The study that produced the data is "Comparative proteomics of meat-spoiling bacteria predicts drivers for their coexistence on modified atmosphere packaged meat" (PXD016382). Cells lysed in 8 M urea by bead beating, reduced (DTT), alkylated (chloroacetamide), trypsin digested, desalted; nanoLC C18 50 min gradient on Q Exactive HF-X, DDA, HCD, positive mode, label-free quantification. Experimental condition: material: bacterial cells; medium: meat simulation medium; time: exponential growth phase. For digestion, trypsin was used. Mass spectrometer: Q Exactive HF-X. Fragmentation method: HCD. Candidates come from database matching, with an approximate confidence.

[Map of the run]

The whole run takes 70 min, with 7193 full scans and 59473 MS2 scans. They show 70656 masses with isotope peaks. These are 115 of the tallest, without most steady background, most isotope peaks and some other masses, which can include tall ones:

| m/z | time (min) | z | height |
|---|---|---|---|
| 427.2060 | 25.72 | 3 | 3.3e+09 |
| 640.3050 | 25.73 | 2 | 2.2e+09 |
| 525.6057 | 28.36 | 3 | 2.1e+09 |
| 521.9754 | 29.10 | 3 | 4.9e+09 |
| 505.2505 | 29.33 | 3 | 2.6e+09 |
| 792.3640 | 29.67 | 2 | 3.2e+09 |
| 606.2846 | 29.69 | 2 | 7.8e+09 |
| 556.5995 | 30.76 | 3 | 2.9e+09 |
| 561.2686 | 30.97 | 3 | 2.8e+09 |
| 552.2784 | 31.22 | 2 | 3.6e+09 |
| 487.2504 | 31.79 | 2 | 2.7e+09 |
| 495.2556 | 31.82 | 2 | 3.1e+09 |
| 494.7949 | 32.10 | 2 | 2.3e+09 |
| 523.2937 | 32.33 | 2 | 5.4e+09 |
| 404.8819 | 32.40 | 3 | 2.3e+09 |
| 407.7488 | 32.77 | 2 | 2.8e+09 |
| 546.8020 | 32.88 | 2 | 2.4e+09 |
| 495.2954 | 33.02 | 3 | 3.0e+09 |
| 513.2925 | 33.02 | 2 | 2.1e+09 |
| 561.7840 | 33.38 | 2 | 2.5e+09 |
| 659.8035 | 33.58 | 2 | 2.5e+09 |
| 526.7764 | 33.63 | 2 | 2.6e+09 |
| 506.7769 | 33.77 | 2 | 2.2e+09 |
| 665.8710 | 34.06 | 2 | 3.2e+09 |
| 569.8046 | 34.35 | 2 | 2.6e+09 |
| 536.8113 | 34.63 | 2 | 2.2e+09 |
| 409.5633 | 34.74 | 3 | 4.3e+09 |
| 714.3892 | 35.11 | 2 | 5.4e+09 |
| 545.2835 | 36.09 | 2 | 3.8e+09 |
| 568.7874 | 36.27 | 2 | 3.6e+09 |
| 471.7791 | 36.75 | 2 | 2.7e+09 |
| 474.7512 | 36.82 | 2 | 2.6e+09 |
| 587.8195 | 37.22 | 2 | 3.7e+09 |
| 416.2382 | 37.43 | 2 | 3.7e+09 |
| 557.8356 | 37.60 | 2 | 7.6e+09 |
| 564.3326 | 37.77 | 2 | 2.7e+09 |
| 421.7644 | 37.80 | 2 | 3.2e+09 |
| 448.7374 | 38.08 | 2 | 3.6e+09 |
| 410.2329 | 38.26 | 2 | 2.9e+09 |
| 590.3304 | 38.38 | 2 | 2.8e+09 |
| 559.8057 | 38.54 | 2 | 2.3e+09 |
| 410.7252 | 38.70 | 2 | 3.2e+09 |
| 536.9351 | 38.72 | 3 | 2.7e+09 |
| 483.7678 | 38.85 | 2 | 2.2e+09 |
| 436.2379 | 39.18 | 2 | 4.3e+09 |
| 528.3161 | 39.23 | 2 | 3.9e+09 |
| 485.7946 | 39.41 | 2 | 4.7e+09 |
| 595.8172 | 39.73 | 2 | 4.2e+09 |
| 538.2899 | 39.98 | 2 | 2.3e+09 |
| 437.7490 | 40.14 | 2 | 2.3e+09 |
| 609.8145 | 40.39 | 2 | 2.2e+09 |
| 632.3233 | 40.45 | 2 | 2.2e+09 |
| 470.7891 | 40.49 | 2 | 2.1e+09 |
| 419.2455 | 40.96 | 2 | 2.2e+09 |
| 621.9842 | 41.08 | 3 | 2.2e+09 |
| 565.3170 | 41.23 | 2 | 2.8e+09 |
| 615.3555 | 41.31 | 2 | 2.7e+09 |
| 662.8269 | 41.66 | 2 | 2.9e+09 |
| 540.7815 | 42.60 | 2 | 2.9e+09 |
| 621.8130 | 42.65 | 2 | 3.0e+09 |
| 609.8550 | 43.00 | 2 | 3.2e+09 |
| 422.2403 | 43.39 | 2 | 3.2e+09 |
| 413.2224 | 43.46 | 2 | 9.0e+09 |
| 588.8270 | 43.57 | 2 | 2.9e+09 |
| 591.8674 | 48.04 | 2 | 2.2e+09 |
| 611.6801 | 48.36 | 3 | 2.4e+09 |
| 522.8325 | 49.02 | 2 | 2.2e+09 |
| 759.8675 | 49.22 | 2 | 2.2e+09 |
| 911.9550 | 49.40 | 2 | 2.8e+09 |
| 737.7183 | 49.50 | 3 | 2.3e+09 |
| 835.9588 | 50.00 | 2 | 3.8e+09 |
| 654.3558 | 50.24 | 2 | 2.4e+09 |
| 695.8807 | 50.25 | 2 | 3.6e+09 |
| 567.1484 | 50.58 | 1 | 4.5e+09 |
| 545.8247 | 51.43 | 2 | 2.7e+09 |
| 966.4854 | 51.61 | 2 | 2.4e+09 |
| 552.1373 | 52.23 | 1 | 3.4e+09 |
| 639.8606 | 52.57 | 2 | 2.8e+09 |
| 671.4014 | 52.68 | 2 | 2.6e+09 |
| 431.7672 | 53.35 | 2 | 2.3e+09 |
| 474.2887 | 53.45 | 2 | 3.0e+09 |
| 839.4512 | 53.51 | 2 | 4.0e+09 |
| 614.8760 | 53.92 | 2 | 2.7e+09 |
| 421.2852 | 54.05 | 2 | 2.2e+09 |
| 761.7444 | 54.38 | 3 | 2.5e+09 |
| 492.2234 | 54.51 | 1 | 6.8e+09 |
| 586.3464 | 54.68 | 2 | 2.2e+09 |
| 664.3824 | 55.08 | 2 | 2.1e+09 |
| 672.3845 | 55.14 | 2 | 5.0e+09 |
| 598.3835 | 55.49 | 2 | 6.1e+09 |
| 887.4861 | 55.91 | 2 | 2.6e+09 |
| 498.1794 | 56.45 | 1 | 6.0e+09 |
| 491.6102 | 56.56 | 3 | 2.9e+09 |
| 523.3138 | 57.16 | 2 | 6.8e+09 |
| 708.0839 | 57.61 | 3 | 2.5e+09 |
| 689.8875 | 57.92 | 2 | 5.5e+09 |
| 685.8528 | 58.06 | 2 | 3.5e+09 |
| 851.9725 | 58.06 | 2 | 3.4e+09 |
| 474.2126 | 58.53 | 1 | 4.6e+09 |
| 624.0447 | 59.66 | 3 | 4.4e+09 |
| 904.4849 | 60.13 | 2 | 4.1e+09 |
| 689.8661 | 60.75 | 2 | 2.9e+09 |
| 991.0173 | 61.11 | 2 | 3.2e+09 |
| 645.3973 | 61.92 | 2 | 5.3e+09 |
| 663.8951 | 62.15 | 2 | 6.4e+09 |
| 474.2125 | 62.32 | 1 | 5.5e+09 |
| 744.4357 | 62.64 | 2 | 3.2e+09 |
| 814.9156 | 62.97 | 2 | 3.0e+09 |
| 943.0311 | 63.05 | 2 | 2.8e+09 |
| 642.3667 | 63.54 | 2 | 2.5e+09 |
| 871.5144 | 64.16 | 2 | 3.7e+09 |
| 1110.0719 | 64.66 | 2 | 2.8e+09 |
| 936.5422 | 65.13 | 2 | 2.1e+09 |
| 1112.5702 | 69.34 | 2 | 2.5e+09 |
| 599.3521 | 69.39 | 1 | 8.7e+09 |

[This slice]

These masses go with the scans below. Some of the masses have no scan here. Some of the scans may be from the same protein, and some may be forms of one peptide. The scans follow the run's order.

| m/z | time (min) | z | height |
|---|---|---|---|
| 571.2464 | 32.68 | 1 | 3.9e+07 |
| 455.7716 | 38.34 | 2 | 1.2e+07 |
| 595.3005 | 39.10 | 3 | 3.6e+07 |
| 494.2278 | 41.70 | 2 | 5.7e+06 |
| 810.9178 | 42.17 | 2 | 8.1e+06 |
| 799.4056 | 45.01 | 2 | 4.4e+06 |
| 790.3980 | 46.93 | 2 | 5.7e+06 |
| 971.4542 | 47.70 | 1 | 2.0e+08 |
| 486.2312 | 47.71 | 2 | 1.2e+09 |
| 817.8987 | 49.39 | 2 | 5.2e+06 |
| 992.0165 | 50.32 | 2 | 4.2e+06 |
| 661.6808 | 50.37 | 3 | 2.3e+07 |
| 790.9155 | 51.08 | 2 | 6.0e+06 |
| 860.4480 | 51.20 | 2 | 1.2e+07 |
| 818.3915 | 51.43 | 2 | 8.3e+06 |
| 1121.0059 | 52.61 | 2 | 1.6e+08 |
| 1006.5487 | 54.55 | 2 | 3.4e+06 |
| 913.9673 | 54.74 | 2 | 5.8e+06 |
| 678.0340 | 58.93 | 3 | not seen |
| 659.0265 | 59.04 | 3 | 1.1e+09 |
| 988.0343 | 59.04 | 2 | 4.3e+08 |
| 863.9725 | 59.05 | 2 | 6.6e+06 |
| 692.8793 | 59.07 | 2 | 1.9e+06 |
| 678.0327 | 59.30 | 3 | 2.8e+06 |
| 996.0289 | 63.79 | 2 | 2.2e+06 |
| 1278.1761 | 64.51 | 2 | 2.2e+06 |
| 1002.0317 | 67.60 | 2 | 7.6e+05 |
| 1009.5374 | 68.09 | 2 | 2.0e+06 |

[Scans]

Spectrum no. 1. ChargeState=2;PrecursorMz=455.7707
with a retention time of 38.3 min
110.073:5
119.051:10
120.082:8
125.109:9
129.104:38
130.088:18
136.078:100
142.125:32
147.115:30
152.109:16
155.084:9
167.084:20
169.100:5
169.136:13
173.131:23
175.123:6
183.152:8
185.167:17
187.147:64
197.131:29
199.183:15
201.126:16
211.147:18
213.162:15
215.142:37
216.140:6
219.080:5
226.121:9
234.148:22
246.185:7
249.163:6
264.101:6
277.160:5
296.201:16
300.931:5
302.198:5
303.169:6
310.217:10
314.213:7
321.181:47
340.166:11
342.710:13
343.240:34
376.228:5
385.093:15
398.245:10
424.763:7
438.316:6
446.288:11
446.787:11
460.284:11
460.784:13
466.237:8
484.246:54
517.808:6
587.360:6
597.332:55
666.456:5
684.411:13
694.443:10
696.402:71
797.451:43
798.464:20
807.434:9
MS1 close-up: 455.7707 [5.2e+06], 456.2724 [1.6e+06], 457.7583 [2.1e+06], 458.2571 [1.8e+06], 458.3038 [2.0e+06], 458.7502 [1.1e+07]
Proposed peptide: LTVLYSSK
Assignment confidence: 99%
Runners-up: n/a
Protein: Formate acetyltransferase (pflB, A0A2R8A076)
Labelled peaks: 147.115 y1+, 234.148 y2+, 321.181 y3+, 484.246 y4+, 597.332 y5+, 696.402 y6+, 797.451 y7+, 215.142 b2+, 314.213 b3+, 129.104 y1-H2O+, 130.088 y1-NH3+, 216.140 y2-H2O+, 303.169 y3-H2O+, 466.237 y4-H2O+, 197.131 b2-H2O+, 296.201 b3-H2O+, 187.147 a2+, 173.131 int(TV-CO), 185.167 int(VL-CO), 201.126 int(TV), 213.162 int(VL), 249.163 int(LY-CO), 277.160 int(LY), 376.228 int(VLY), 136.078 imm Y

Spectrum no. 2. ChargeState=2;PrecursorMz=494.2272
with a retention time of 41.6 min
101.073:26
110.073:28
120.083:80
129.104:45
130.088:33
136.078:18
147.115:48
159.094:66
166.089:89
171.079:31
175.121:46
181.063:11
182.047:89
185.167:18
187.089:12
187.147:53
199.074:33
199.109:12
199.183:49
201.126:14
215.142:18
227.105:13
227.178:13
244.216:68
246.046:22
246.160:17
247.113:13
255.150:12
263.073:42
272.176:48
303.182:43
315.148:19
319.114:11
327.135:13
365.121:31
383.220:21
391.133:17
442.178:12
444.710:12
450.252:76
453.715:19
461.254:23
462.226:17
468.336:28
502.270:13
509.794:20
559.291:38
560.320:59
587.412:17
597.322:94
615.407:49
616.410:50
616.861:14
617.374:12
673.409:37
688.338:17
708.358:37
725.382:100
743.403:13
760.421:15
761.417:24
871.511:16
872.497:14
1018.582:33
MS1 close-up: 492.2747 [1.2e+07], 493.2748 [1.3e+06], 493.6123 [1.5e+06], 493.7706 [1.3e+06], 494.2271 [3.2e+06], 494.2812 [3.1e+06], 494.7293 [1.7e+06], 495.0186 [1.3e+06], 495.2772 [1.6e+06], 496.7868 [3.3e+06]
Proposed peptide: DM[Oxidation]QFFGAR
Assignment confidence: 99%
Runners-up: n/a
Protein: Formate acetyltransferase (pflB, A0A2R8A076)
Labelled peaks: 175.121 y1+, 246.160 y2+, 303.182 y3+, 450.252 y4+, 597.322 y5+, 725.382 y6+, 263.073 b2+, 391.133 b3+, 708.358 y6-NH3+, 199.074 b2-CH4SO+, 327.135 b3-CH4SO+, 462.226 precursor-CH4SO++, 101.073 imm Q, 120.083 imm F

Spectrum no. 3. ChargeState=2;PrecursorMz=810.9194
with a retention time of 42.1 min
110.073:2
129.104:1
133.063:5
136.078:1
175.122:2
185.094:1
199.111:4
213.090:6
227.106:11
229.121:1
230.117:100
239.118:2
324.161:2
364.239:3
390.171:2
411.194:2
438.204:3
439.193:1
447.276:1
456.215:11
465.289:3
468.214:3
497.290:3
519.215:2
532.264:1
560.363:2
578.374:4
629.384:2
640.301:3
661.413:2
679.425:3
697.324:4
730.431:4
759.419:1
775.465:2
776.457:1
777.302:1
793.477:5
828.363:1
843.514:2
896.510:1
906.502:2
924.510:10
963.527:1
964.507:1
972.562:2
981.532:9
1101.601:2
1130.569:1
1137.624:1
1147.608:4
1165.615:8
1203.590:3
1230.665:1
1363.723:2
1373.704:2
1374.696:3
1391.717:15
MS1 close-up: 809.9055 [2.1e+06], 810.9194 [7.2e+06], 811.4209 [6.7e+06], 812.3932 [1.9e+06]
Proposed peptide: ILHTLTNMGPSPEPN
Assignment confidence: 99%
Runners-up: n/a
Protein: Formate acetyltransferase (pflB, A0A2R8A076)
Labelled peaks: 133.063 y1+, 230.117 y2+, 456.215 y4+, 640.301 y6+, 697.324 y7+, 828.363 y8+, 364.239 b3+, 465.289 b4+, 578.374 b5+, 679.425 b6+, 924.510 b8+, 981.532 b9+, 1165.615 b11+, 1391.717 b13+, 213.090 y2-NH3+, 438.204 y4-H2O+, 439.193 y4-NH3+, 447.276 b4-H2O+, 560.363 b5-H2O+, 661.413 b6-H2O+, 906.502 b8-H2O+, 963.527 b9-H2O+, 964.507 b9-NH3+, 1147.608 b11-H2O+, 1373.704 b13-H2O+, 1374.696 b13-NH3+, 896.510 a8+, 1137.624 a11+, 1363.723 a13+, 185.094 int(PS), 199.111 int(PE-CO), 227.106 int(PE), 239.118 int(HT), 324.161 int(PEP), 411.194 int(PSPE), 110.073 imm H

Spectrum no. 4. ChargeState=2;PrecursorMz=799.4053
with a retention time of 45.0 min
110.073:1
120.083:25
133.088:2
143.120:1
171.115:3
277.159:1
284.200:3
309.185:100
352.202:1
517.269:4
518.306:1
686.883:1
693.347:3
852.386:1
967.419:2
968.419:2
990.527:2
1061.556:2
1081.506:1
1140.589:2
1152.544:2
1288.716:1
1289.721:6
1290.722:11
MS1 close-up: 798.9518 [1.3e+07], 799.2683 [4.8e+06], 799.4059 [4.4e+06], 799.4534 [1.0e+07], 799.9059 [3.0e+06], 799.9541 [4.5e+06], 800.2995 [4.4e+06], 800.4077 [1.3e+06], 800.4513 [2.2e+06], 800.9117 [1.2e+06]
Proposed peptide: AVLYAIN[Deamidated]GGVDEM[Oxidation]TK
Assignment confidence: 80%
Runners-up: anything else [20%]
Protein: Formate acetyltransferase (pflB, A0A2R8A076), if the peptide is right
Labelled peaks: 852.386 y8+, 967.419 y9+, 171.115 b2+, 284.200 b3+, 518.306 b5+, 143.120 a2+, 968.419 y9+ 13C

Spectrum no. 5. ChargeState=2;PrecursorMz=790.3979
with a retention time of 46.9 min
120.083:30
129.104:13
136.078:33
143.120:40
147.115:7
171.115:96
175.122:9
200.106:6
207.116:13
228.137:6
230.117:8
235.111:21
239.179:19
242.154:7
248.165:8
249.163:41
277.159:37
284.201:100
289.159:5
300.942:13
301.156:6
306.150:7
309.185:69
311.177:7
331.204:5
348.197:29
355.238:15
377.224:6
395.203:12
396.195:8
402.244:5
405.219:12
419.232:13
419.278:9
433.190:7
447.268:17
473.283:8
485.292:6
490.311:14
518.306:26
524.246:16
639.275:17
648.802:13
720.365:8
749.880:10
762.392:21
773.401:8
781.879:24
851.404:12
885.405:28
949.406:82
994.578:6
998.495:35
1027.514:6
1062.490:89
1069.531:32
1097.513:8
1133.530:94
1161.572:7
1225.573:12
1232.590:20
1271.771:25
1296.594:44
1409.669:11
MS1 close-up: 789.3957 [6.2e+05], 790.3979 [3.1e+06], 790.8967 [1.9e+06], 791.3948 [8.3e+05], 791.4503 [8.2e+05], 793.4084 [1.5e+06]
Proposed peptide: AVLYAIN[Ammonia-loss]GGVDEM[Oxidation]TK
Assignment confidence: 70%
Runners-up: anything else [30%]
Protein: Formate acetyltransferase (pflB, A0A2R8A076), if the peptide is right
Labelled peaks: 147.115 y1+, 248.165 y2+, 395.203 y3+, 524.246 y4+, 639.275 y5+, 949.406 y9+, 1062.490 y10+, 1133.530 y11+, 1296.594 y12+, 648.802 y12++, 171.115 b2+, 284.201 b3+, 447.268 b4+, 518.306 b5+, 129.104 y1-H2O+, 331.204 y3-CH4SO+, 885.405 y9-CH4SO+, 998.495 y10-CH4SO+, 1069.531 y11-CH4SO+, 1232.590 y12-CH4SO+, 143.120 a2+, 490.311 a5+, 781.879 precursor-NH3++, 207.116 int(YA-CO), 235.111 int(YA), 249.163 int(LY-CO), 277.159 int(LY), 348.197 int(LYA), 136.078 imm Y

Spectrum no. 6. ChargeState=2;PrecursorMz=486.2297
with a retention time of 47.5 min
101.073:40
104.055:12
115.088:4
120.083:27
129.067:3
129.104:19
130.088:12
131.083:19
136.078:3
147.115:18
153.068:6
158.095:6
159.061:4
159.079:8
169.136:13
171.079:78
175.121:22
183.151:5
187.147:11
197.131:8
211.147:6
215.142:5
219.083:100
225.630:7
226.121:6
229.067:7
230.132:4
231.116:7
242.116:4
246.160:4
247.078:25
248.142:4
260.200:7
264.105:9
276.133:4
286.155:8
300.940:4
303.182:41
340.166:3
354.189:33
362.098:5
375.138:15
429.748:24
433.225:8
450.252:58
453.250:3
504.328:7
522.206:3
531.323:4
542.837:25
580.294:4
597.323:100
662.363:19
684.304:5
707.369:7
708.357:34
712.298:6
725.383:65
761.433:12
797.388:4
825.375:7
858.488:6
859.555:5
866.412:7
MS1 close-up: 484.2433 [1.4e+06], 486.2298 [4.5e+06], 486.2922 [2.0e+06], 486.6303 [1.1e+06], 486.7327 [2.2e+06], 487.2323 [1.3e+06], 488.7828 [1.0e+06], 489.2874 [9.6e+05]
Against scan 2, the neutral mass is about 16.00 Da lighter. The peaks in common include scan 2's y1+, y2+, y3+, y4+, y5+ and y6+. Moved by the same mass: scan 2's b2+ to 247.078, b3+ to 375.138.
Proposed peptide: DMQFFGAR
Assignment confidence: 99%
Runners-up: n/a
Protein: Formate acetyltransferase (pflB, A0A2R8A076)
Labelled peaks: 175.121 y1+, 246.160 y2+, 303.182 y3+, 450.252 y4+, 225.630 y4++, 597.323 y5+, 725.383 y6+, 247.078 b2+, 375.138 b3+, 522.206 b4+, 158.095 y1-NH3+, 286.155 y3-NH3+, 433.225 y4-NH3+, 580.294 y5-NH3+, 708.357 y6-NH3+, 229.067 b2-H2O+, 219.083 a2+, 129.067 int(GA), 101.073 imm Q, 104.055 imm M, 120.083 imm F

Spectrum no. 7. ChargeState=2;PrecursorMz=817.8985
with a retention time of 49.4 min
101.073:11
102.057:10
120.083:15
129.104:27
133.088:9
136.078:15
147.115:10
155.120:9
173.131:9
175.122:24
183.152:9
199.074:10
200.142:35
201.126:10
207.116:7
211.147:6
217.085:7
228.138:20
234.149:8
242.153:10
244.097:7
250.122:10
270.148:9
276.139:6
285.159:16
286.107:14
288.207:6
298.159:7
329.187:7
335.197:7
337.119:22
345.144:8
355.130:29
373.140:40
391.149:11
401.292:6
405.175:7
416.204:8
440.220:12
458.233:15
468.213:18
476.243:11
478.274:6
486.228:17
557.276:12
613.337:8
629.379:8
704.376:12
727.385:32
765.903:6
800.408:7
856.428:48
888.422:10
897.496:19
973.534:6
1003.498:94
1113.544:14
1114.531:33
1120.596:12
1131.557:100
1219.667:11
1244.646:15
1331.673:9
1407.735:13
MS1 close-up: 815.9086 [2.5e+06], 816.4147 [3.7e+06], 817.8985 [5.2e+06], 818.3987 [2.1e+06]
Proposed peptide: ESSSIQFEND[Dehydrated]DLLR
Assignment confidence: 45%
Runners-up: ESSSIQFENDD[Dehydrated]LLR [45%]
The peaks do not settle the modification site.
Protein: Formate acetyltransferase (pflB, A0A2R8A076)
Labelled peaks (best match): 175.122 y1+, 288.207 y2+, 401.292 y3+, 613.337 y5+, 727.385 y6+, 856.428 y7+, 1003.498 y8+, 1131.557 y9+, 1244.646 y10+, 1331.673 y11+, 217.085 b2+, 391.149 b4+, 1113.544 y9-H2O+, 1114.531 y9-NH3+, 557.276 y9-H2O++, 199.074 b2-H2O+, 286.107 b3-H2O+, 373.140 b4-H2O+, 486.228 b5-H2O+, 102.057 a1+, 173.131 int(SI-CO), 201.126 int(SI), 242.153 int(IQ), 244.097 int(EN), 276.139 int(QF), 329.187 int(SIQ), 101.073 imm Q, 120.083 imm F

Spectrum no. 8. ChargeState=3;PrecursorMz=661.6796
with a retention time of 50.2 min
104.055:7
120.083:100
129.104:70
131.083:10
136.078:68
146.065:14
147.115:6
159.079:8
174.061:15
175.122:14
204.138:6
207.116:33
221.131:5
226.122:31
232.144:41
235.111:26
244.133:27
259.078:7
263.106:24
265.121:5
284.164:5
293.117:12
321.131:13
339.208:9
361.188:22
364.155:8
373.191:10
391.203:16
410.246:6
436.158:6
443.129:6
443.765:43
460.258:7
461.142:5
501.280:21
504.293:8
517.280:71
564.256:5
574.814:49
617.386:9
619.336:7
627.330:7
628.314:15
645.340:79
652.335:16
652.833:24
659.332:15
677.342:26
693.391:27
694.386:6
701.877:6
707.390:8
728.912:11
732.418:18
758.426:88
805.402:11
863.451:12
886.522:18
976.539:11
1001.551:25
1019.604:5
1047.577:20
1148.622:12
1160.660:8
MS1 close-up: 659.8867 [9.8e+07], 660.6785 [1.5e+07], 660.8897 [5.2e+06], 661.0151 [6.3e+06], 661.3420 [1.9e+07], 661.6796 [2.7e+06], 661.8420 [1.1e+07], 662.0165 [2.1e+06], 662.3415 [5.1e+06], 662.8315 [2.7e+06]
Proposed peptide: YAYEAPQLALMDSNLKR
Assignment confidence: 99%
Runners-up: n/a
Protein: Formate acetyltransferase (pflB, A0A2R8A076)
Labelled peaks: 175.122 y1+, 617.386 y5+, 863.451 y7+, 976.539 y8+, 1047.577 y9+, 1160.660 y10+, 693.391 y12++, 728.912 y13++, 235.111 b2+, 207.116 a2+, 104.055 imm M, 136.078 imm Y

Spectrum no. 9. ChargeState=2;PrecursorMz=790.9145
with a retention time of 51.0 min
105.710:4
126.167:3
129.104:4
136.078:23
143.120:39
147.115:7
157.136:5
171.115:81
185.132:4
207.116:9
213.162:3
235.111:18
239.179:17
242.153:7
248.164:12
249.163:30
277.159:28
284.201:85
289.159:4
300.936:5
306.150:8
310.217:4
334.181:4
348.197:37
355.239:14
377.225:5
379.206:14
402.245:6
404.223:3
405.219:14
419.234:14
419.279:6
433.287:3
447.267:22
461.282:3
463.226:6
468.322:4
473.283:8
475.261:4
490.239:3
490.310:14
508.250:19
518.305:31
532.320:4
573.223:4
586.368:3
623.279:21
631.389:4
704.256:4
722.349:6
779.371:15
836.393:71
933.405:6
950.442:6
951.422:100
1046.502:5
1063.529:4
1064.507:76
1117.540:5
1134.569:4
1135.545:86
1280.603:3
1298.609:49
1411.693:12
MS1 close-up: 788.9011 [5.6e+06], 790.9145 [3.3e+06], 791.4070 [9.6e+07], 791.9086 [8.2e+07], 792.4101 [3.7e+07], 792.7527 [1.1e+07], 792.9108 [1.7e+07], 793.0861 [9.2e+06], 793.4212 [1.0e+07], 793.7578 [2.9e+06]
Proposed peptide: AVLYAINGGVDEMTK
Assignment confidence: 99%
Runners-up: n/a
Protein: Formate acetyltransferase (pflB, A0A2R8A076)
Labelled peaks: 147.115 y1+, 248.164 y2+, 379.206 y3+, 508.250 y4+, 623.279 y5+, 722.349 y6+, 779.371 y7+, 836.393 y8+, 950.442 y9+, 1063.529 y10+, 1134.569 y11+, 171.115 b2+, 284.201 b3+, 447.267 b4+, 518.305 b5+, 631.389 b6+, 129.104 y1-H2O+, 490.239 y4-H2O+, 933.405 y9-NH3+, 1046.502 y10-NH3+, 1117.540 y11-NH3+, 1280.603 y12-NH3+, 143.120 a2+, 490.310 a5+, 157.136 int(AI-CO), 185.132 int(AI), 207.116 int(YA-CO), 213.162 int(VL), 235.111 int(YA), 249.163 int(LY-CO), 277.159 int(LY), 348.197 int(LYA), 461.282 int(LYAI), 136.078 imm Y

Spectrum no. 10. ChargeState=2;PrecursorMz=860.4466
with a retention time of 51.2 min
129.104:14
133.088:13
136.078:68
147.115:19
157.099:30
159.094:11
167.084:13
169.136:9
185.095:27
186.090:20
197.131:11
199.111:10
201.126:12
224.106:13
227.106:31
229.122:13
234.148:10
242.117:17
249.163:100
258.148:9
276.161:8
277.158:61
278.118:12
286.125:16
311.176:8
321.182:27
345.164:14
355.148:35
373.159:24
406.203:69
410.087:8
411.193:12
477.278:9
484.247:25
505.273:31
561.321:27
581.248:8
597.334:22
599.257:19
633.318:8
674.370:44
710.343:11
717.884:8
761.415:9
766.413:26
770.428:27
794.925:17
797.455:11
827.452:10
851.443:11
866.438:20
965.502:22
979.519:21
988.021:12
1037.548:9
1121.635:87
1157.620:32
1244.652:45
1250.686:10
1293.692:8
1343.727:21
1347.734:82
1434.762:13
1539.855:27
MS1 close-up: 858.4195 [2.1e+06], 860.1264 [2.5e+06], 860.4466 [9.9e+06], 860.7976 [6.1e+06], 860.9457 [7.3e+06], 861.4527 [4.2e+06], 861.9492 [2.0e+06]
Relative to scan 1, this peptide measures about 809.35 Da heavier. Recurring here: that scan's y1+, y2+, y3+, y4+, y5+ and y7+.
Proposed peptide: MGPSPEPNLTVLYSSK
Assignment confidence: 99%
Runners-up: n/a
Protein: Formate acetyltransferase (pflB, A0A2R8A076)
Labelled peaks: 147.115 y1+, 234.148 y2+, 321.182 y3+, 484.247 y4+, 597.334 y5+, 797.455 y7+, 1121.635 y10+, 561.321 y10++, 1250.686 y11+, 1347.734 y12+, 674.370 y12++, 1434.762 y13+, 717.884 y13++, 766.413 y14++, 794.925 y15++, 286.125 b3+, 373.159 b4+, 599.257 b6+, 129.104 y1-H2O+, 355.148 b4-H2O+, 581.248 b6-H2O+, 345.164 a4+, 851.443 precursor-H2O++, 157.099 int(PS-CO), 167.084 int(PS-H2O), 185.095 int(PS), 199.111 int(PE-CO), 201.126 int(TV), 224.106 int(GPS-H2O), 227.106 int(PE), 242.117 int(GPS), 249.163 int(LY-CO), 277.158 int(LY), 411.193 int(PSPE), 477.278 int(TVLY), 136.078 imm Y

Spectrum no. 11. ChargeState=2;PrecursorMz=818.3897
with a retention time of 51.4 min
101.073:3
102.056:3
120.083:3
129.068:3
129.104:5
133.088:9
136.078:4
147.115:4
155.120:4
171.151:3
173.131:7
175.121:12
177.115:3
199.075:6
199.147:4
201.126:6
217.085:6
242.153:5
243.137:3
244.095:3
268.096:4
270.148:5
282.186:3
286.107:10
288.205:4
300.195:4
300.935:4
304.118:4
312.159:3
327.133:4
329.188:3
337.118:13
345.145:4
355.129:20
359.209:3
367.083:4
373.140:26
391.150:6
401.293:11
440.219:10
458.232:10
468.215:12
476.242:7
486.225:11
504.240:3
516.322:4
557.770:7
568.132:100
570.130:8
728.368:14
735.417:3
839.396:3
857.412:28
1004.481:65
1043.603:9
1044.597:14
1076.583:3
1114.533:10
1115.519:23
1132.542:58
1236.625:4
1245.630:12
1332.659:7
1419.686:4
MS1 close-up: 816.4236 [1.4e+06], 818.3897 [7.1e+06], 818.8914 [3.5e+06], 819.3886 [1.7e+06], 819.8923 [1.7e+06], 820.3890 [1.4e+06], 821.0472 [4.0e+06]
Proposed peptide: ESSSIQFEN[Ammonia-loss]DDLLR
Assignment confidence: 75%
Runners-up: anything else [25%]
Protein: Formate acetyltransferase (pflB, A0A2R8A076), if the peptide is right
Labelled peaks: 175.121 y1+, 288.205 y2+, 401.293 y3+, 516.322 y4+, 728.368 y6+, 857.412 y7+, 1004.481 y8+, 1132.542 y9+, 1245.630 y10+, 1332.659 y11+, 1419.686 y12+, 217.085 b2+, 304.118 b3+, 391.150 b4+, 504.240 b5+, 839.396 y7-H2O+, 1114.533 y9-H2O+, 1115.519 y9-NH3+, 557.770 y9-H2O++, 199.075 b2-H2O+, 286.107 b3-H2O+, 373.140 b4-H2O+, 486.225 b5-H2O+, 102.056 a1+, 476.242 a5+, 173.131 int(SI-CO), 201.126 int(SI), 242.153 int(IQ), 329.188 int(SIQ), 101.073 imm Q, 120.083 imm F

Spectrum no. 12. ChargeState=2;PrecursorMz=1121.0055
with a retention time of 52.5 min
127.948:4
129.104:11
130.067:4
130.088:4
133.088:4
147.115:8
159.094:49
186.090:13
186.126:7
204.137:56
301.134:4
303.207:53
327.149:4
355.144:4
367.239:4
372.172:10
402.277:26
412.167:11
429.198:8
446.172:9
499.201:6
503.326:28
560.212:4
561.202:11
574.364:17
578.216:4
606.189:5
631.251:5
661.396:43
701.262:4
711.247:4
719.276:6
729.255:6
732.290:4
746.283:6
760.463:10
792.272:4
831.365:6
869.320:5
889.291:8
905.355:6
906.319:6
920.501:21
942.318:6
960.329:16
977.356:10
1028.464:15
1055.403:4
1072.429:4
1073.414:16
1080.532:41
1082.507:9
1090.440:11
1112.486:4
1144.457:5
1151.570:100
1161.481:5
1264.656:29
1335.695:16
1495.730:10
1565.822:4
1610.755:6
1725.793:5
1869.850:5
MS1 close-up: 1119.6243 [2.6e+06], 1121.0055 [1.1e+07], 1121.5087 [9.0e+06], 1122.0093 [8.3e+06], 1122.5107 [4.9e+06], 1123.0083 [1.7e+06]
Proposed peptide: ANWGSDDC[Carbamidomethyl]AIAC[Carbamidomethyl]C[Carbamidomethyl]VSATVVGK
Assignment confidence: 99%
Runners-up: n/a
Protein: Formate acetyltransferase (pflB, A0A2R8A076)
Labelled peaks: 147.115 y1+, 204.137 y2+, 303.207 y3+, 402.277 y4+, 503.326 y5+, 574.364 y6+, 661.396 y7+, 760.463 y8+, 920.501 y9+, 1080.532 y10+, 1151.570 y11+, 1264.656 y12+, 1335.695 y13+, 1495.730 y14+, 1610.755 y15+, 1725.793 y16+, 1869.850 y18+, 1028.464 y19++, 186.090 b2+, 372.172 b3+, 429.198 b4+, 631.251 b6+, 746.283 b7+, 906.319 b8+, 977.356 b9+, 1090.440 b10+, 1161.481 b11+, 129.104 y1-H2O+, 130.088 y1-NH3+, 186.126 y2-H2O+, 355.144 b3-NH3+, 412.167 b4-NH3+, 499.201 b5-NH3+, 729.255 b7-NH3+, 889.291 b8-NH3+, 960.329 b9-NH3+, 1072.429 b10-H2O+, 1073.414 b10-NH3+, 1144.457 b11-NH3+, 1112.486 precursor-NH3++, 301.134 int(NW), 446.172 int(WGSD), 159.094 imm W

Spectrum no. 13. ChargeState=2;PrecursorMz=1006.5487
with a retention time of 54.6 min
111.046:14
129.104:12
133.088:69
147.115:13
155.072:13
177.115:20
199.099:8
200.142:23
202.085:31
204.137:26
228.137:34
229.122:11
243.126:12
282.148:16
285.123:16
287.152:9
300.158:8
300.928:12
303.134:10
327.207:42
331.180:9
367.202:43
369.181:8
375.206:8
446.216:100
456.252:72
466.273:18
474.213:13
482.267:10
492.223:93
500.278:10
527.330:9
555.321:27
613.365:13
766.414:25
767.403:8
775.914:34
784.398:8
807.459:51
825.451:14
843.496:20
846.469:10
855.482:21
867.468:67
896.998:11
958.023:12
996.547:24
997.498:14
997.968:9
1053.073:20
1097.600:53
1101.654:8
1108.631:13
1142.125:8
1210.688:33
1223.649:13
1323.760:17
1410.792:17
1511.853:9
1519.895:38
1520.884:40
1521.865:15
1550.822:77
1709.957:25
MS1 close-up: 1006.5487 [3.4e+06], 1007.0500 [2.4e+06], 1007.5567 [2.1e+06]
Proposed peptide: unknown

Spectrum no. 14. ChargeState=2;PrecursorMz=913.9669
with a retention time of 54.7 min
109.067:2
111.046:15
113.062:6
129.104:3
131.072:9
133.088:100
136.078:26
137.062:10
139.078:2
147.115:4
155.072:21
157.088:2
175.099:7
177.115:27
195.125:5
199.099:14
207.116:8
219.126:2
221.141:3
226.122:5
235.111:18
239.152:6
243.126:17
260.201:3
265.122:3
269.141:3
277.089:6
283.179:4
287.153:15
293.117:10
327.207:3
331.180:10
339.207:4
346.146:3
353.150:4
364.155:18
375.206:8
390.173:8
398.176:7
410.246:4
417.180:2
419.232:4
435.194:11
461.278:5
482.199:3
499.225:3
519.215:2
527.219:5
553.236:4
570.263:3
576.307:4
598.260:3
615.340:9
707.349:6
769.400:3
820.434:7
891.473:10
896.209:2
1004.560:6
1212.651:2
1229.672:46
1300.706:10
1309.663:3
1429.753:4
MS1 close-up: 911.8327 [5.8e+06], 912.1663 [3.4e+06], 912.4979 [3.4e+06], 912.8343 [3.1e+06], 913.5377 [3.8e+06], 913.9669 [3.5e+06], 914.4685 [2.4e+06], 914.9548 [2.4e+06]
Compared with scan 8, the neutral mass is about 156.10 Da lighter. The peaks in common include that scan's b2+. Shifted by that mass: scan 8's y5+ to 461.278 (y4+ here), y7+ to 707.349 (y6+ here), y8+ to 820.434 (y7+ here), y9+ to 891.473 (y8+ here), y10+ to 1004.560 (y9+ here).
Proposed peptide: YAYEAPQLALMDSNLK
Assignment confidence: 99%
Runners-up: n/a
Protein: Formate acetyltransferase (pflB, A0A2R8A076)
Labelled peaks: 147.115 y1+, 260.201 y2+, 461.278 y4+, 576.307 y5+, 707.349 y6+, 820.434 y7+, 891.473 y8+, 1004.560 y9+, 1229.672 y11+, 615.340 y11++, 1300.706 y12+, 1429.753 y13+, 235.111 b2+, 398.176 b3+, 527.219 b4+, 598.260 b5+, 129.104 y1-H2O+, 1212.651 y11-NH3+, 207.116 a2+, 499.225 a4+, 570.263 a5+, 339.207 int(PQL), 346.146 int(AYE-H2O), 364.155 int(AYE), 410.246 int(APQL), 435.194 int(AYEA), 136.078 imm Y

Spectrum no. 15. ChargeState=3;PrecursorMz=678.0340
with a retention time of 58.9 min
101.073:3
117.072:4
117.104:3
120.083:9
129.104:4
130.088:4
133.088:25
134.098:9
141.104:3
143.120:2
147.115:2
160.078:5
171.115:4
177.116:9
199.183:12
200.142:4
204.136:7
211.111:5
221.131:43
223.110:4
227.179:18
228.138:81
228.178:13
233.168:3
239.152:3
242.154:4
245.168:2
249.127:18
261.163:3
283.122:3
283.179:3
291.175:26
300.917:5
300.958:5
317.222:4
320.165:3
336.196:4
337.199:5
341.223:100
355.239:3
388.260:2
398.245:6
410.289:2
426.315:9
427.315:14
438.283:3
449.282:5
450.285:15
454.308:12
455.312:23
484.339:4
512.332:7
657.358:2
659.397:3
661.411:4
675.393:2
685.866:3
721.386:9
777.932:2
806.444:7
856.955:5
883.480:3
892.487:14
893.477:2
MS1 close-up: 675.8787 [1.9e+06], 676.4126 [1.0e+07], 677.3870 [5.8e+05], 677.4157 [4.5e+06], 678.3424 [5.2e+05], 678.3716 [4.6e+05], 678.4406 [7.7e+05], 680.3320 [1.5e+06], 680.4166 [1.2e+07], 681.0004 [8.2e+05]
Proposed peptide: none found

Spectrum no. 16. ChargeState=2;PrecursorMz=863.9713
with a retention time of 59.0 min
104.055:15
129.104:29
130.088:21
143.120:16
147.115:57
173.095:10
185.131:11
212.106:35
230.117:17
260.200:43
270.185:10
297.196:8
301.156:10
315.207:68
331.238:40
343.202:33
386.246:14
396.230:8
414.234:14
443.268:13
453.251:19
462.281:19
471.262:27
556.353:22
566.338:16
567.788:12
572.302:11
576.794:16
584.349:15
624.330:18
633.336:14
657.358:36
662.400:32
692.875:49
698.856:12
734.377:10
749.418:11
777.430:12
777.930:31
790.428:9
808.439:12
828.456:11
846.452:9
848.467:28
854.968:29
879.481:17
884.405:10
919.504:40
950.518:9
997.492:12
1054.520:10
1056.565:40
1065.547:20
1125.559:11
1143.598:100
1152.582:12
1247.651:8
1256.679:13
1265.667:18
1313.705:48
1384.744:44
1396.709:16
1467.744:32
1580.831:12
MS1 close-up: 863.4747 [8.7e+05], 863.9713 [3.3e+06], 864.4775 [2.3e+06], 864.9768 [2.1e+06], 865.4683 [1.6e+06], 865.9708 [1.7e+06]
Proposed peptide: ATGIAGISHAADSLMAIK
Assignment confidence: 99%
Runners-up: n/a
Protein: Formate acetyltransferase (pflB, A0A2R8A076)
Labelled peaks: 147.115 y1+, 260.200 y2+, 331.238 y3+, 462.281 y4+, 662.400 y6+, 777.430 y7+, 848.467 y8+, 919.504 y9+, 1056.565 y10+, 1143.598 y11+, 572.302 y11++, 1256.679 y12+, 1313.705 y13+, 657.358 y13++, 1384.744 y14+, 692.875 y14++, 749.418 y15++, 777.930 y16++, 828.456 y17++, 173.095 b2+, 230.117 b3+, 343.202 b4+, 471.262 b6+, 584.349 b7+, 808.439 b9+, 879.481 b10+, 950.518 b11+, 1065.547 b12+, 1152.582 b13+, 576.794 b13++, 1265.667 b14+, 633.336 b14++, 1396.709 b15+, 698.856 b15++, 1467.744 b16+, 734.377 b16++, 1580.831 b17+, 129.104 y1-H2O+, 130.088 y1-NH3+, 212.106 b3-H2O+, 396.230 b5-H2O+, 453.251 b6-H2O+, 566.338 b7-H2O+, 790.428 b9-H2O+, 567.788 b13-H2O++, 1247.651 b14-H2O+, 624.330 b14-H2O++, 315.207 a4+, 443.268 a6+, 556.353 a7+, 854.968 precursor-H2O++, 185.131 int(IA), 104.055 imm M

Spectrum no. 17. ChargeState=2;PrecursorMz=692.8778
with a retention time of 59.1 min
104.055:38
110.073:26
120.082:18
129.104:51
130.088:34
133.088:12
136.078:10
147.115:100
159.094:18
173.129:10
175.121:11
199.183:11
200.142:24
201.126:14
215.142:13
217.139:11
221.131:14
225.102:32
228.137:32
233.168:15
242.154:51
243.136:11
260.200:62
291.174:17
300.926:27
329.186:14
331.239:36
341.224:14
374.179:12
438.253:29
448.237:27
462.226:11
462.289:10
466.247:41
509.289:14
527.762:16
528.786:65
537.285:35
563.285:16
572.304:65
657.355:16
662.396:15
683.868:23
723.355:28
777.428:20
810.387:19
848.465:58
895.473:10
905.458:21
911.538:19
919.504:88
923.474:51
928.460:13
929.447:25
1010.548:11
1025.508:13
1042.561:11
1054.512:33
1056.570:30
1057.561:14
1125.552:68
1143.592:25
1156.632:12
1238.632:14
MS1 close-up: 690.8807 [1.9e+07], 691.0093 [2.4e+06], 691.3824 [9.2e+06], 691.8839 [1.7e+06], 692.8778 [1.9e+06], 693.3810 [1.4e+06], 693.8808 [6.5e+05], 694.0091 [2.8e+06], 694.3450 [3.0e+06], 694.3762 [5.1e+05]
Compared with scan 16, this peptide measures about 342.19 Da lighter. The two peak together, so the shorter may have broken off the longer in the ion source. The peaks in common include that scan's y6+, y7+, y8+, y9+, y10+, y11+, y11++ and y13++. Moved by the same mass: scan 16's b9+ to 466.247 (b5+ here), b10+ to 537.285 (b6+ here), b12+ to 723.355 (b8+ here), b13+ to 810.387 (b9+ here), b14+ to 923.474 (b10+ here).
Proposed peptide: AGISHAADSLMAIK
Assignment confidence: 99%
Runners-up: n/a
Protein: Formate acetyltransferase (pflB, A0A2R8A076)
Labelled peaks: 147.115 y1+, 260.200 y2+, 331.239 y3+, 662.396 y6+, 777.428 y7+, 848.465 y8+, 919.504 y9+, 1056.570 y10+, 528.786 y10++, 1143.592 y11+, 572.304 y11++, 657.355 y13++, 242.154 b3+, 329.186 b4+, 466.247 b5+, 537.285 b6+, 723.355 b8+, 810.387 b9+, 923.474 b10+, 1054.512 b11+, 527.762 b11++, 1125.552 b12+, 563.285 b12++, 1238.632 b13+, 129.104 y1-H2O+, 130.088 y1-NH3+, 448.237 b5-H2O+, 905.458 b10-H2O+, 438.253 a5+, 509.289 a6+, 895.473 a10+, 683.868 precursor-H2O++, 173.129 int(IS-CO), 201.126 int(IS), 225.102 int(SH), 104.055 imm M, 110.073 imm H

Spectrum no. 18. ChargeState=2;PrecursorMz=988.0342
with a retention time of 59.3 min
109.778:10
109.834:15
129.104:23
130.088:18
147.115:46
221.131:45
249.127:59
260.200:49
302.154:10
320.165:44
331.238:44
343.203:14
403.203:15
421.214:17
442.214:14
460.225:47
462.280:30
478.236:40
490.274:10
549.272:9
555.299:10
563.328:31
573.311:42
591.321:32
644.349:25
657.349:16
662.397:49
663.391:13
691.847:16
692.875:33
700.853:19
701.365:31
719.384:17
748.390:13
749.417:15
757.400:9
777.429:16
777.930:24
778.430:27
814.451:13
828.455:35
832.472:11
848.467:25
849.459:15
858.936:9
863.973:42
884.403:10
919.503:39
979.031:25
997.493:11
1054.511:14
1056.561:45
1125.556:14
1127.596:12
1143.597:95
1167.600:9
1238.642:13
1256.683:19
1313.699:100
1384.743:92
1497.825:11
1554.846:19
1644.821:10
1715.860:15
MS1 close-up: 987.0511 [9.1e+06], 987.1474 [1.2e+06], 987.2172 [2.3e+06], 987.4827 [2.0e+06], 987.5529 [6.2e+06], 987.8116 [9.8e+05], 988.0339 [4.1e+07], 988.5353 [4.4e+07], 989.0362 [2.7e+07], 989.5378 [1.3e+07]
Against scan 16, the neutral mass is about 248.13 Da heavier. The two peak together, so the shorter may have broken off the longer in the ion source. The peaks in common include scan 16's y11+, y12+, y13+, y14+, y14++, y15++, y16++ and y17++. Moved by the same mass: scan 16's b2+ to 421.214 (b4+ here), b3+ to 478.236 (b5+ here), b4+ to 591.321 (b6+ here), b6+ to 719.384 (b8+ here), b7+ to 832.472 (b9+ here).
Proposed peptide: TFATGIAGISHAADSLMAIK
Assignment confidence: 99%
Runners-up: n/a
Protein: Formate acetyltransferase (pflB, A0A2R8A076)
Labelled peaks: 147.115 y1+, 260.200 y2+, 331.238 y3+, 462.280 y4+, 662.397 y6+, 777.429 y7+, 848.467 y8+, 1143.597 y11+, 1256.683 y12+, 1313.699 y13+, 1384.743 y14+, 692.875 y14++, 1497.825 y15+, 749.417 y15++, 1554.846 y16+, 777.930 y16++, 828.455 y17++, 863.973 y18++, 249.127 b2+, 320.165 b3+, 421.214 b4+, 478.236 b5+, 591.321 b6+, 719.384 b8+, 832.472 b9+, 919.503 b10+, 1056.561 b11+, 1127.596 b12+, 700.853 b15++, 757.400 b16++, 1644.821 b17+, 1715.860 b18+, 129.104 y1-H2O+, 130.088 y1-NH3+, 302.154 b3-H2O+, 403.203 b4-H2O+, 460.225 b5-H2O+, 573.311 b6-H2O+, 644.349 b7-H2O+, 701.365 b8-H2O+, 814.451 b9-H2O+, 555.299 b12-H2O++, 691.847 b15-H2O++, 748.390 b16-H2O++, 221.131 a2+, 563.328 a6+, 979.031 precursor-H2O++, 343.203 int(ATGI), 778.430 y16++ 13C

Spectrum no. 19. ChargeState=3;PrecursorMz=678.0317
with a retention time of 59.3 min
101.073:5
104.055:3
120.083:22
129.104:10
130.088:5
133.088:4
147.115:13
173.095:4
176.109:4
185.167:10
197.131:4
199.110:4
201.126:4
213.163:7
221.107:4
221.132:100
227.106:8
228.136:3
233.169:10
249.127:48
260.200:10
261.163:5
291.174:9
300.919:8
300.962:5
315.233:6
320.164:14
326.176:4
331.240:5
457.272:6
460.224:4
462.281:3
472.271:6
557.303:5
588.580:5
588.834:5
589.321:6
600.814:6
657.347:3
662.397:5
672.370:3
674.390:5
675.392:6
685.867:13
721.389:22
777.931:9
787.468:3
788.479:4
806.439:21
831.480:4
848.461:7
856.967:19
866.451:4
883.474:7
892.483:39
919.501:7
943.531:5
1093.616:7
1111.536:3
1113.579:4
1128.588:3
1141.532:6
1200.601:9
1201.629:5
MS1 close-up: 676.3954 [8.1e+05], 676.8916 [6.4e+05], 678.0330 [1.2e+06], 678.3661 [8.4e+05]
Compared with scan 18, this peptide measures about 57.02 Da heavier. Shared peaks include scan 18's b3+, b10+, y1+, y2+, y3+, y4+, y6+ and y8+. Moved by the same mass, divided by the ion's charge: scan 18's b11+ to 1113.579, y14++ to 721.389, y15++ to 777.931, y16++ to 806.439, y17++ to 856.967.
Proposed peptide: TFATGIAGISH[Carbamidomethyl]AADSLMAIK
Assignment confidence: 75%
Runners-up: anything else [25%]
Protein: Formate acetyltransferase (pflB, A0A2R8A076), if the peptide is right
Labelled peaks: 147.115 y1+, 260.200 y2+, 331.240 y3+, 462.281 y4+, 662.397 y6+, 848.461 y8+, 600.814 y11++, 685.867 y13++, 721.389 y14++, 777.931 y15++, 806.439 y16++, 856.967 y17++, 892.483 y18++, 249.127 b2+, 320.164 b3+, 919.501 b10+, 1113.579 b11+, 129.104 y1-H2O+, 130.088 y1-NH3+, 883.474 y18-H2O++, 460.224 b5-H2O+, 221.132 a2+, 173.095 int(AT), 201.126 int(IS), 104.055 imm M, 120.083 imm F

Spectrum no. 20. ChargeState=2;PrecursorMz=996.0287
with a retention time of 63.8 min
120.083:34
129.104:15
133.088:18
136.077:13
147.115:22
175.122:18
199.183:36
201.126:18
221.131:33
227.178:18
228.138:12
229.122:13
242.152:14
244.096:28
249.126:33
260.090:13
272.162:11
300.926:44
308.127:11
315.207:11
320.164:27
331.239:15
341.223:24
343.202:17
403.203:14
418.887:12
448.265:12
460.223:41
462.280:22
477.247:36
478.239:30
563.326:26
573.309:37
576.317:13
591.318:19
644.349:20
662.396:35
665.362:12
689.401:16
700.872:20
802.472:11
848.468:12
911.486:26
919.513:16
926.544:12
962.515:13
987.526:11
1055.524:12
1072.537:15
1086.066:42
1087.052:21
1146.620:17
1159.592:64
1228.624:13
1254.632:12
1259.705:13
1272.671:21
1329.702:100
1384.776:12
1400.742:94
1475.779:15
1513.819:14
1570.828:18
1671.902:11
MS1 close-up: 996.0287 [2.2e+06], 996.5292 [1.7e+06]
Against scan 18, this peptide measures about 15.99 Da heavier. Recurring here: that scan's b5+, b6+, b10+, y1+, y3+, y4+, y6+ and y8+. Shifted by that mass: that scan's b11+ to 1072.537, y11+ to 1159.592, y12+ to 1272.671, y13+ to 1329.702, y14+ to 1400.742.
Proposed peptide: TFATGIAGISH[Oxidation]AADSLMAIK
Assignment confidence: 99%
Runners-up: n/a
Protein: Formate acetyltransferase (pflB, A0A2R8A076)
Labelled peaks: 147.115 y1+, 331.239 y3+, 462.280 y4+, 662.396 y6+, 848.468 y8+, 1159.592 y11+, 1272.671 y12+, 1329.702 y13+, 665.362 y13++, 1400.742 y14+, 700.872 y14++, 1513.819 y15+, 1570.828 y16+, 1671.902 y17+, 249.126 b2+, 320.164 b3+, 478.239 b5+, 591.318 b6+, 919.513 b10+, 1072.537 b11+, 129.104 y1-H2O+, 1055.524 y10-NH3+, 403.203 b4-H2O+, 460.223 b5-H2O+, 573.309 b6-H2O+, 644.349 b7-H2O+, 221.131 a2+, 563.326 a6+, 987.526 precursor-NH3++, 201.126 int(IS), 242.152 int(GIA), 272.162 int(TGI), 343.202 int(ATGI), 120.083 imm F

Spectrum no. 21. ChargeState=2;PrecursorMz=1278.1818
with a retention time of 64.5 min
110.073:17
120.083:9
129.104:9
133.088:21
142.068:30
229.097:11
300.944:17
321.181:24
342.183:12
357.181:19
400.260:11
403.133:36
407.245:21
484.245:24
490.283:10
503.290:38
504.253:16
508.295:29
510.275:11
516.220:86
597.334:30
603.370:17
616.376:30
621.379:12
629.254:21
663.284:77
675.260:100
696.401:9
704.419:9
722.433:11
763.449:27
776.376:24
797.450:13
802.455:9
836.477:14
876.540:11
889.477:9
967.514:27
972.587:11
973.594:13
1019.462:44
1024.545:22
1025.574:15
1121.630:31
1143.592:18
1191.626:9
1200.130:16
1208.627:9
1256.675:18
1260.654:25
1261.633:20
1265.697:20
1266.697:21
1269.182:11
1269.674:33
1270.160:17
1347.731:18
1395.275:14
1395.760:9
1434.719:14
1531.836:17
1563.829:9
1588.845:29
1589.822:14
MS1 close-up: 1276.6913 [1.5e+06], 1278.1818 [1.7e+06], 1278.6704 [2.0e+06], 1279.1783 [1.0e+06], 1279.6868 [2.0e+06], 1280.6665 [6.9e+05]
Relative to scan 10, the neutral mass is about 835.47 Da heavier. The peaks in common include that scan's y3+, y4+, y5+, y7+, y10+ and y12+. Moved by the same mass: that scan's b4+ to 1208.627 (b11+ here), b6+ to 1434.719 (b13+ here).
Proposed peptide: [Carbamyl]-ILHTLTNMGPSPEPNLTVLYSSK
Assignment confidence: 80%
Runners-up: anything else [20%]
Protein: Formate acetyltransferase (pflB, A0A2R8A076), if the peptide is right
Labelled peaks: 321.181 y3+, 484.245 y4+, 597.334 y5+, 696.401 y6+, 797.450 y7+, 1121.630 y10+, 1347.731 y12+, 1531.836 y14+, 1588.845 y15+, 1143.592 y21++, 1200.130 y22++, 407.245 b3+, 508.295 b4+, 621.379 b5+, 722.433 b6+, 836.477 b7+, 967.514 b8+, 1024.545 b9+, 1208.627 b11+, 1434.719 b13+, 1191.626 y22-NH3++, 490.283 b4-H2O+, 603.370 b5-H2O+, 704.419 b6-H2O+, 129.104 a1+, 1269.182 precursor-H2O++, 1269.674 precursor-NH3++, 110.073 imm H

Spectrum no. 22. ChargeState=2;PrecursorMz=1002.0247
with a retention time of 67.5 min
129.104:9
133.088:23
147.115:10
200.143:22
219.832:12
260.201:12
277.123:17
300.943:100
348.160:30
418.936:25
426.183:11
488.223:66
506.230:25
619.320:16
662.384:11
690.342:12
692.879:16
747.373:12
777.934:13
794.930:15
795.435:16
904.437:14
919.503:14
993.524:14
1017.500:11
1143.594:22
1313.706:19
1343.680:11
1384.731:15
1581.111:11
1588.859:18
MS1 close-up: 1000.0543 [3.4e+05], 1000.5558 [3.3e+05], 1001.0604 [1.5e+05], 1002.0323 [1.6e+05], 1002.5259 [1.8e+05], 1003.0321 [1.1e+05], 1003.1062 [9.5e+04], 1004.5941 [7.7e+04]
Compared with scan 18, this peptide measures about 27.98 Da heavier. Recurring here: that scan's y1+, y2+, y6+, y11+, y13+, y14+, y14++ and y16++. Moved by the same mass: that scan's b8+ to 747.373.
Proposed peptide: [Formyl]-TFATGIAGISHAADSLMAIK
Assignment confidence: 90%
Runners-up: n/a
Protein: Formate acetyltransferase (pflB, A0A2R8A076)
Labelled peaks: 147.115 y1+, 260.201 y2+, 662.384 y6+, 919.503 y9+, 1143.594 y11+, 1313.706 y13+, 1384.731 y14+, 692.879 y14++, 777.934 y16++, 277.123 b2+, 348.160 b3+, 506.230 b5+, 619.320 b6+, 690.342 b7+, 747.373 b8+, 129.104 y1-H2O+, 488.223 b5-H2O+, 993.524 precursor-NH3++

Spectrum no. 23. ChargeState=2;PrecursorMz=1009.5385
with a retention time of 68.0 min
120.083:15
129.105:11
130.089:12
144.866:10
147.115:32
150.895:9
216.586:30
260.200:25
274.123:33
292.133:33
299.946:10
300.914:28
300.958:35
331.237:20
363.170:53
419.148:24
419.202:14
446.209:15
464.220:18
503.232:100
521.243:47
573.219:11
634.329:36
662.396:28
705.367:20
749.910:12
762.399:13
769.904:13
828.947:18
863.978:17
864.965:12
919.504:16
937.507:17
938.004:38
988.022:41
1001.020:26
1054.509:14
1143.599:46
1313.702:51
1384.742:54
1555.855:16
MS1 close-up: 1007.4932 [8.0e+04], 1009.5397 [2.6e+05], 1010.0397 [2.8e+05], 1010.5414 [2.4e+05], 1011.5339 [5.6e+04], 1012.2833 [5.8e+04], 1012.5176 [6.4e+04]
Relative to scan 18, the neutral mass is about 43.01 Da heavier. The peaks in common include that scan's y1+, y2+, y3+, y6+, y11+, y13+, y14+ and y18++. Moved by the same mass: that scan's b2+ to 292.133, b3+ to 363.170, b4+ to 464.220, b5+ to 521.243, b6+ to 634.329.
Proposed peptide: [Carbamyl]-TFATGIAGISHAADSLMAIK
Assignment confidence: 90%
Runners-up: n/a
Protein: Formate acetyltransferase (pflB, A0A2R8A076)
Labelled peaks: 147.115 y1+, 260.200 y2+, 331.237 y3+, 662.396 y6+, 919.504 y9+, 1143.599 y11+, 1313.702 y13+, 1384.742 y14+, 863.978 y18++, 937.507 y19++, 292.133 b2+, 363.170 b3+, 464.220 b4+, 521.243 b5+, 634.329 b6+, 705.367 b7+, 129.105 y1-H2O+, 130.089 y1-NH3+, 274.123 b2-H2O+, 446.209 b4-H2O+, 503.232 b5-H2O+, 1001.020 precursor-NH3++, 120.083 imm F

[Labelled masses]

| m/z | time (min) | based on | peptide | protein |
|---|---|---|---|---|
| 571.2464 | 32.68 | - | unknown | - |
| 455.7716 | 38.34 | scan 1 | LTVLYSSK | pflB |
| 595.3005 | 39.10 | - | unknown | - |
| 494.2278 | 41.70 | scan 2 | DM[Oxidation]QFFGAR | pflB |
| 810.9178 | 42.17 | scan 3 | ILHTLTNMGPSPEPN | pflB |
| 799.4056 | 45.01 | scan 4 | AVLYAIN[Deamidated]GGVDEM[Oxidation]TK (uncertain) | pflB, if the peptide is right |
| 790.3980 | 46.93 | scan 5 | AVLYAIN[Ammonia-loss]GGVDEM[Oxidation]TK (uncertain) | pflB, if the peptide is right |
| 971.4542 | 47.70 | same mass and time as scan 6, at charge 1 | DMQFFGAR | pflB |
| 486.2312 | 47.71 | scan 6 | DMQFFGAR | pflB |
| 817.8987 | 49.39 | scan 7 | ESSSIQFEND[Dehydrated]DLLR (site uncertain) | pflB |
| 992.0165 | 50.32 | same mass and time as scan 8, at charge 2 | YAYEAPQLALMDSNLKR | pflB |
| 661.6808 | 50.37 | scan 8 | YAYEAPQLALMDSNLKR | pflB |
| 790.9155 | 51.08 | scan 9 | AVLYAINGGVDEMTK | pflB |
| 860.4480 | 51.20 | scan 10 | MGPSPEPNLTVLYSSK | pflB |
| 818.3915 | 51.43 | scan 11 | ESSSIQFEN[Ammonia-loss]DDLLR (uncertain) | pflB, if the peptide is right |
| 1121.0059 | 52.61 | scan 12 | ANWGSDDC[Carbamidomethyl]AIAC[Carbamidomethyl]C[Carbamidomethyl]VSATVVGK | pflB |
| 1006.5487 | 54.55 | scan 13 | unknown | - |
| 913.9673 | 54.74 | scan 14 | YAYEAPQLALMDSNLK | pflB |
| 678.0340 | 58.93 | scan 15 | unknown | - |
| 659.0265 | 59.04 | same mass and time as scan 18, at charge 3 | TFATGIAGISHAADSLMAIK | pflB |
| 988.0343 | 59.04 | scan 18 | TFATGIAGISHAADSLMAIK | pflB |
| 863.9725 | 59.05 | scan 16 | ATGIAGISHAADSLMAIK | pflB |
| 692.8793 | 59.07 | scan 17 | AGISHAADSLMAIK | pflB |
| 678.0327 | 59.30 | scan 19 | TFATGIAGISH[Carbamidomethyl]AADSLMAIK (uncertain) | pflB, if the peptide is right |
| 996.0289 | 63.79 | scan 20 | TFATGIAGISH[Oxidation]AADSLMAIK | pflB |
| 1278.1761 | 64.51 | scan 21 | [Carbamyl]-ILHTLTNMGPSPEPNLTVLYSSK (uncertain) | pflB, if the peptide is right |
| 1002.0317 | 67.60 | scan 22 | [Formyl]-TFATGIAGISHAADSLMAIK | pflB |
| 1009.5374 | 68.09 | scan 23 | [Carbamyl]-TFATGIAGISHAADSLMAIK | pflB |

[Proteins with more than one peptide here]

- Scans 1, 2, 3, 6, 7, 8, 9, 10, 12, 14, 16, 17, 18, 20, 22 and 23: 12 peptides of Formate acetyltransferase (pflB, A0A2R8A076). These scans cover residues 345-367, 382-424, 430-444 and 493-529 of its 748 residues. Scans 4, 5, 11, 19 and 21 may belong here too.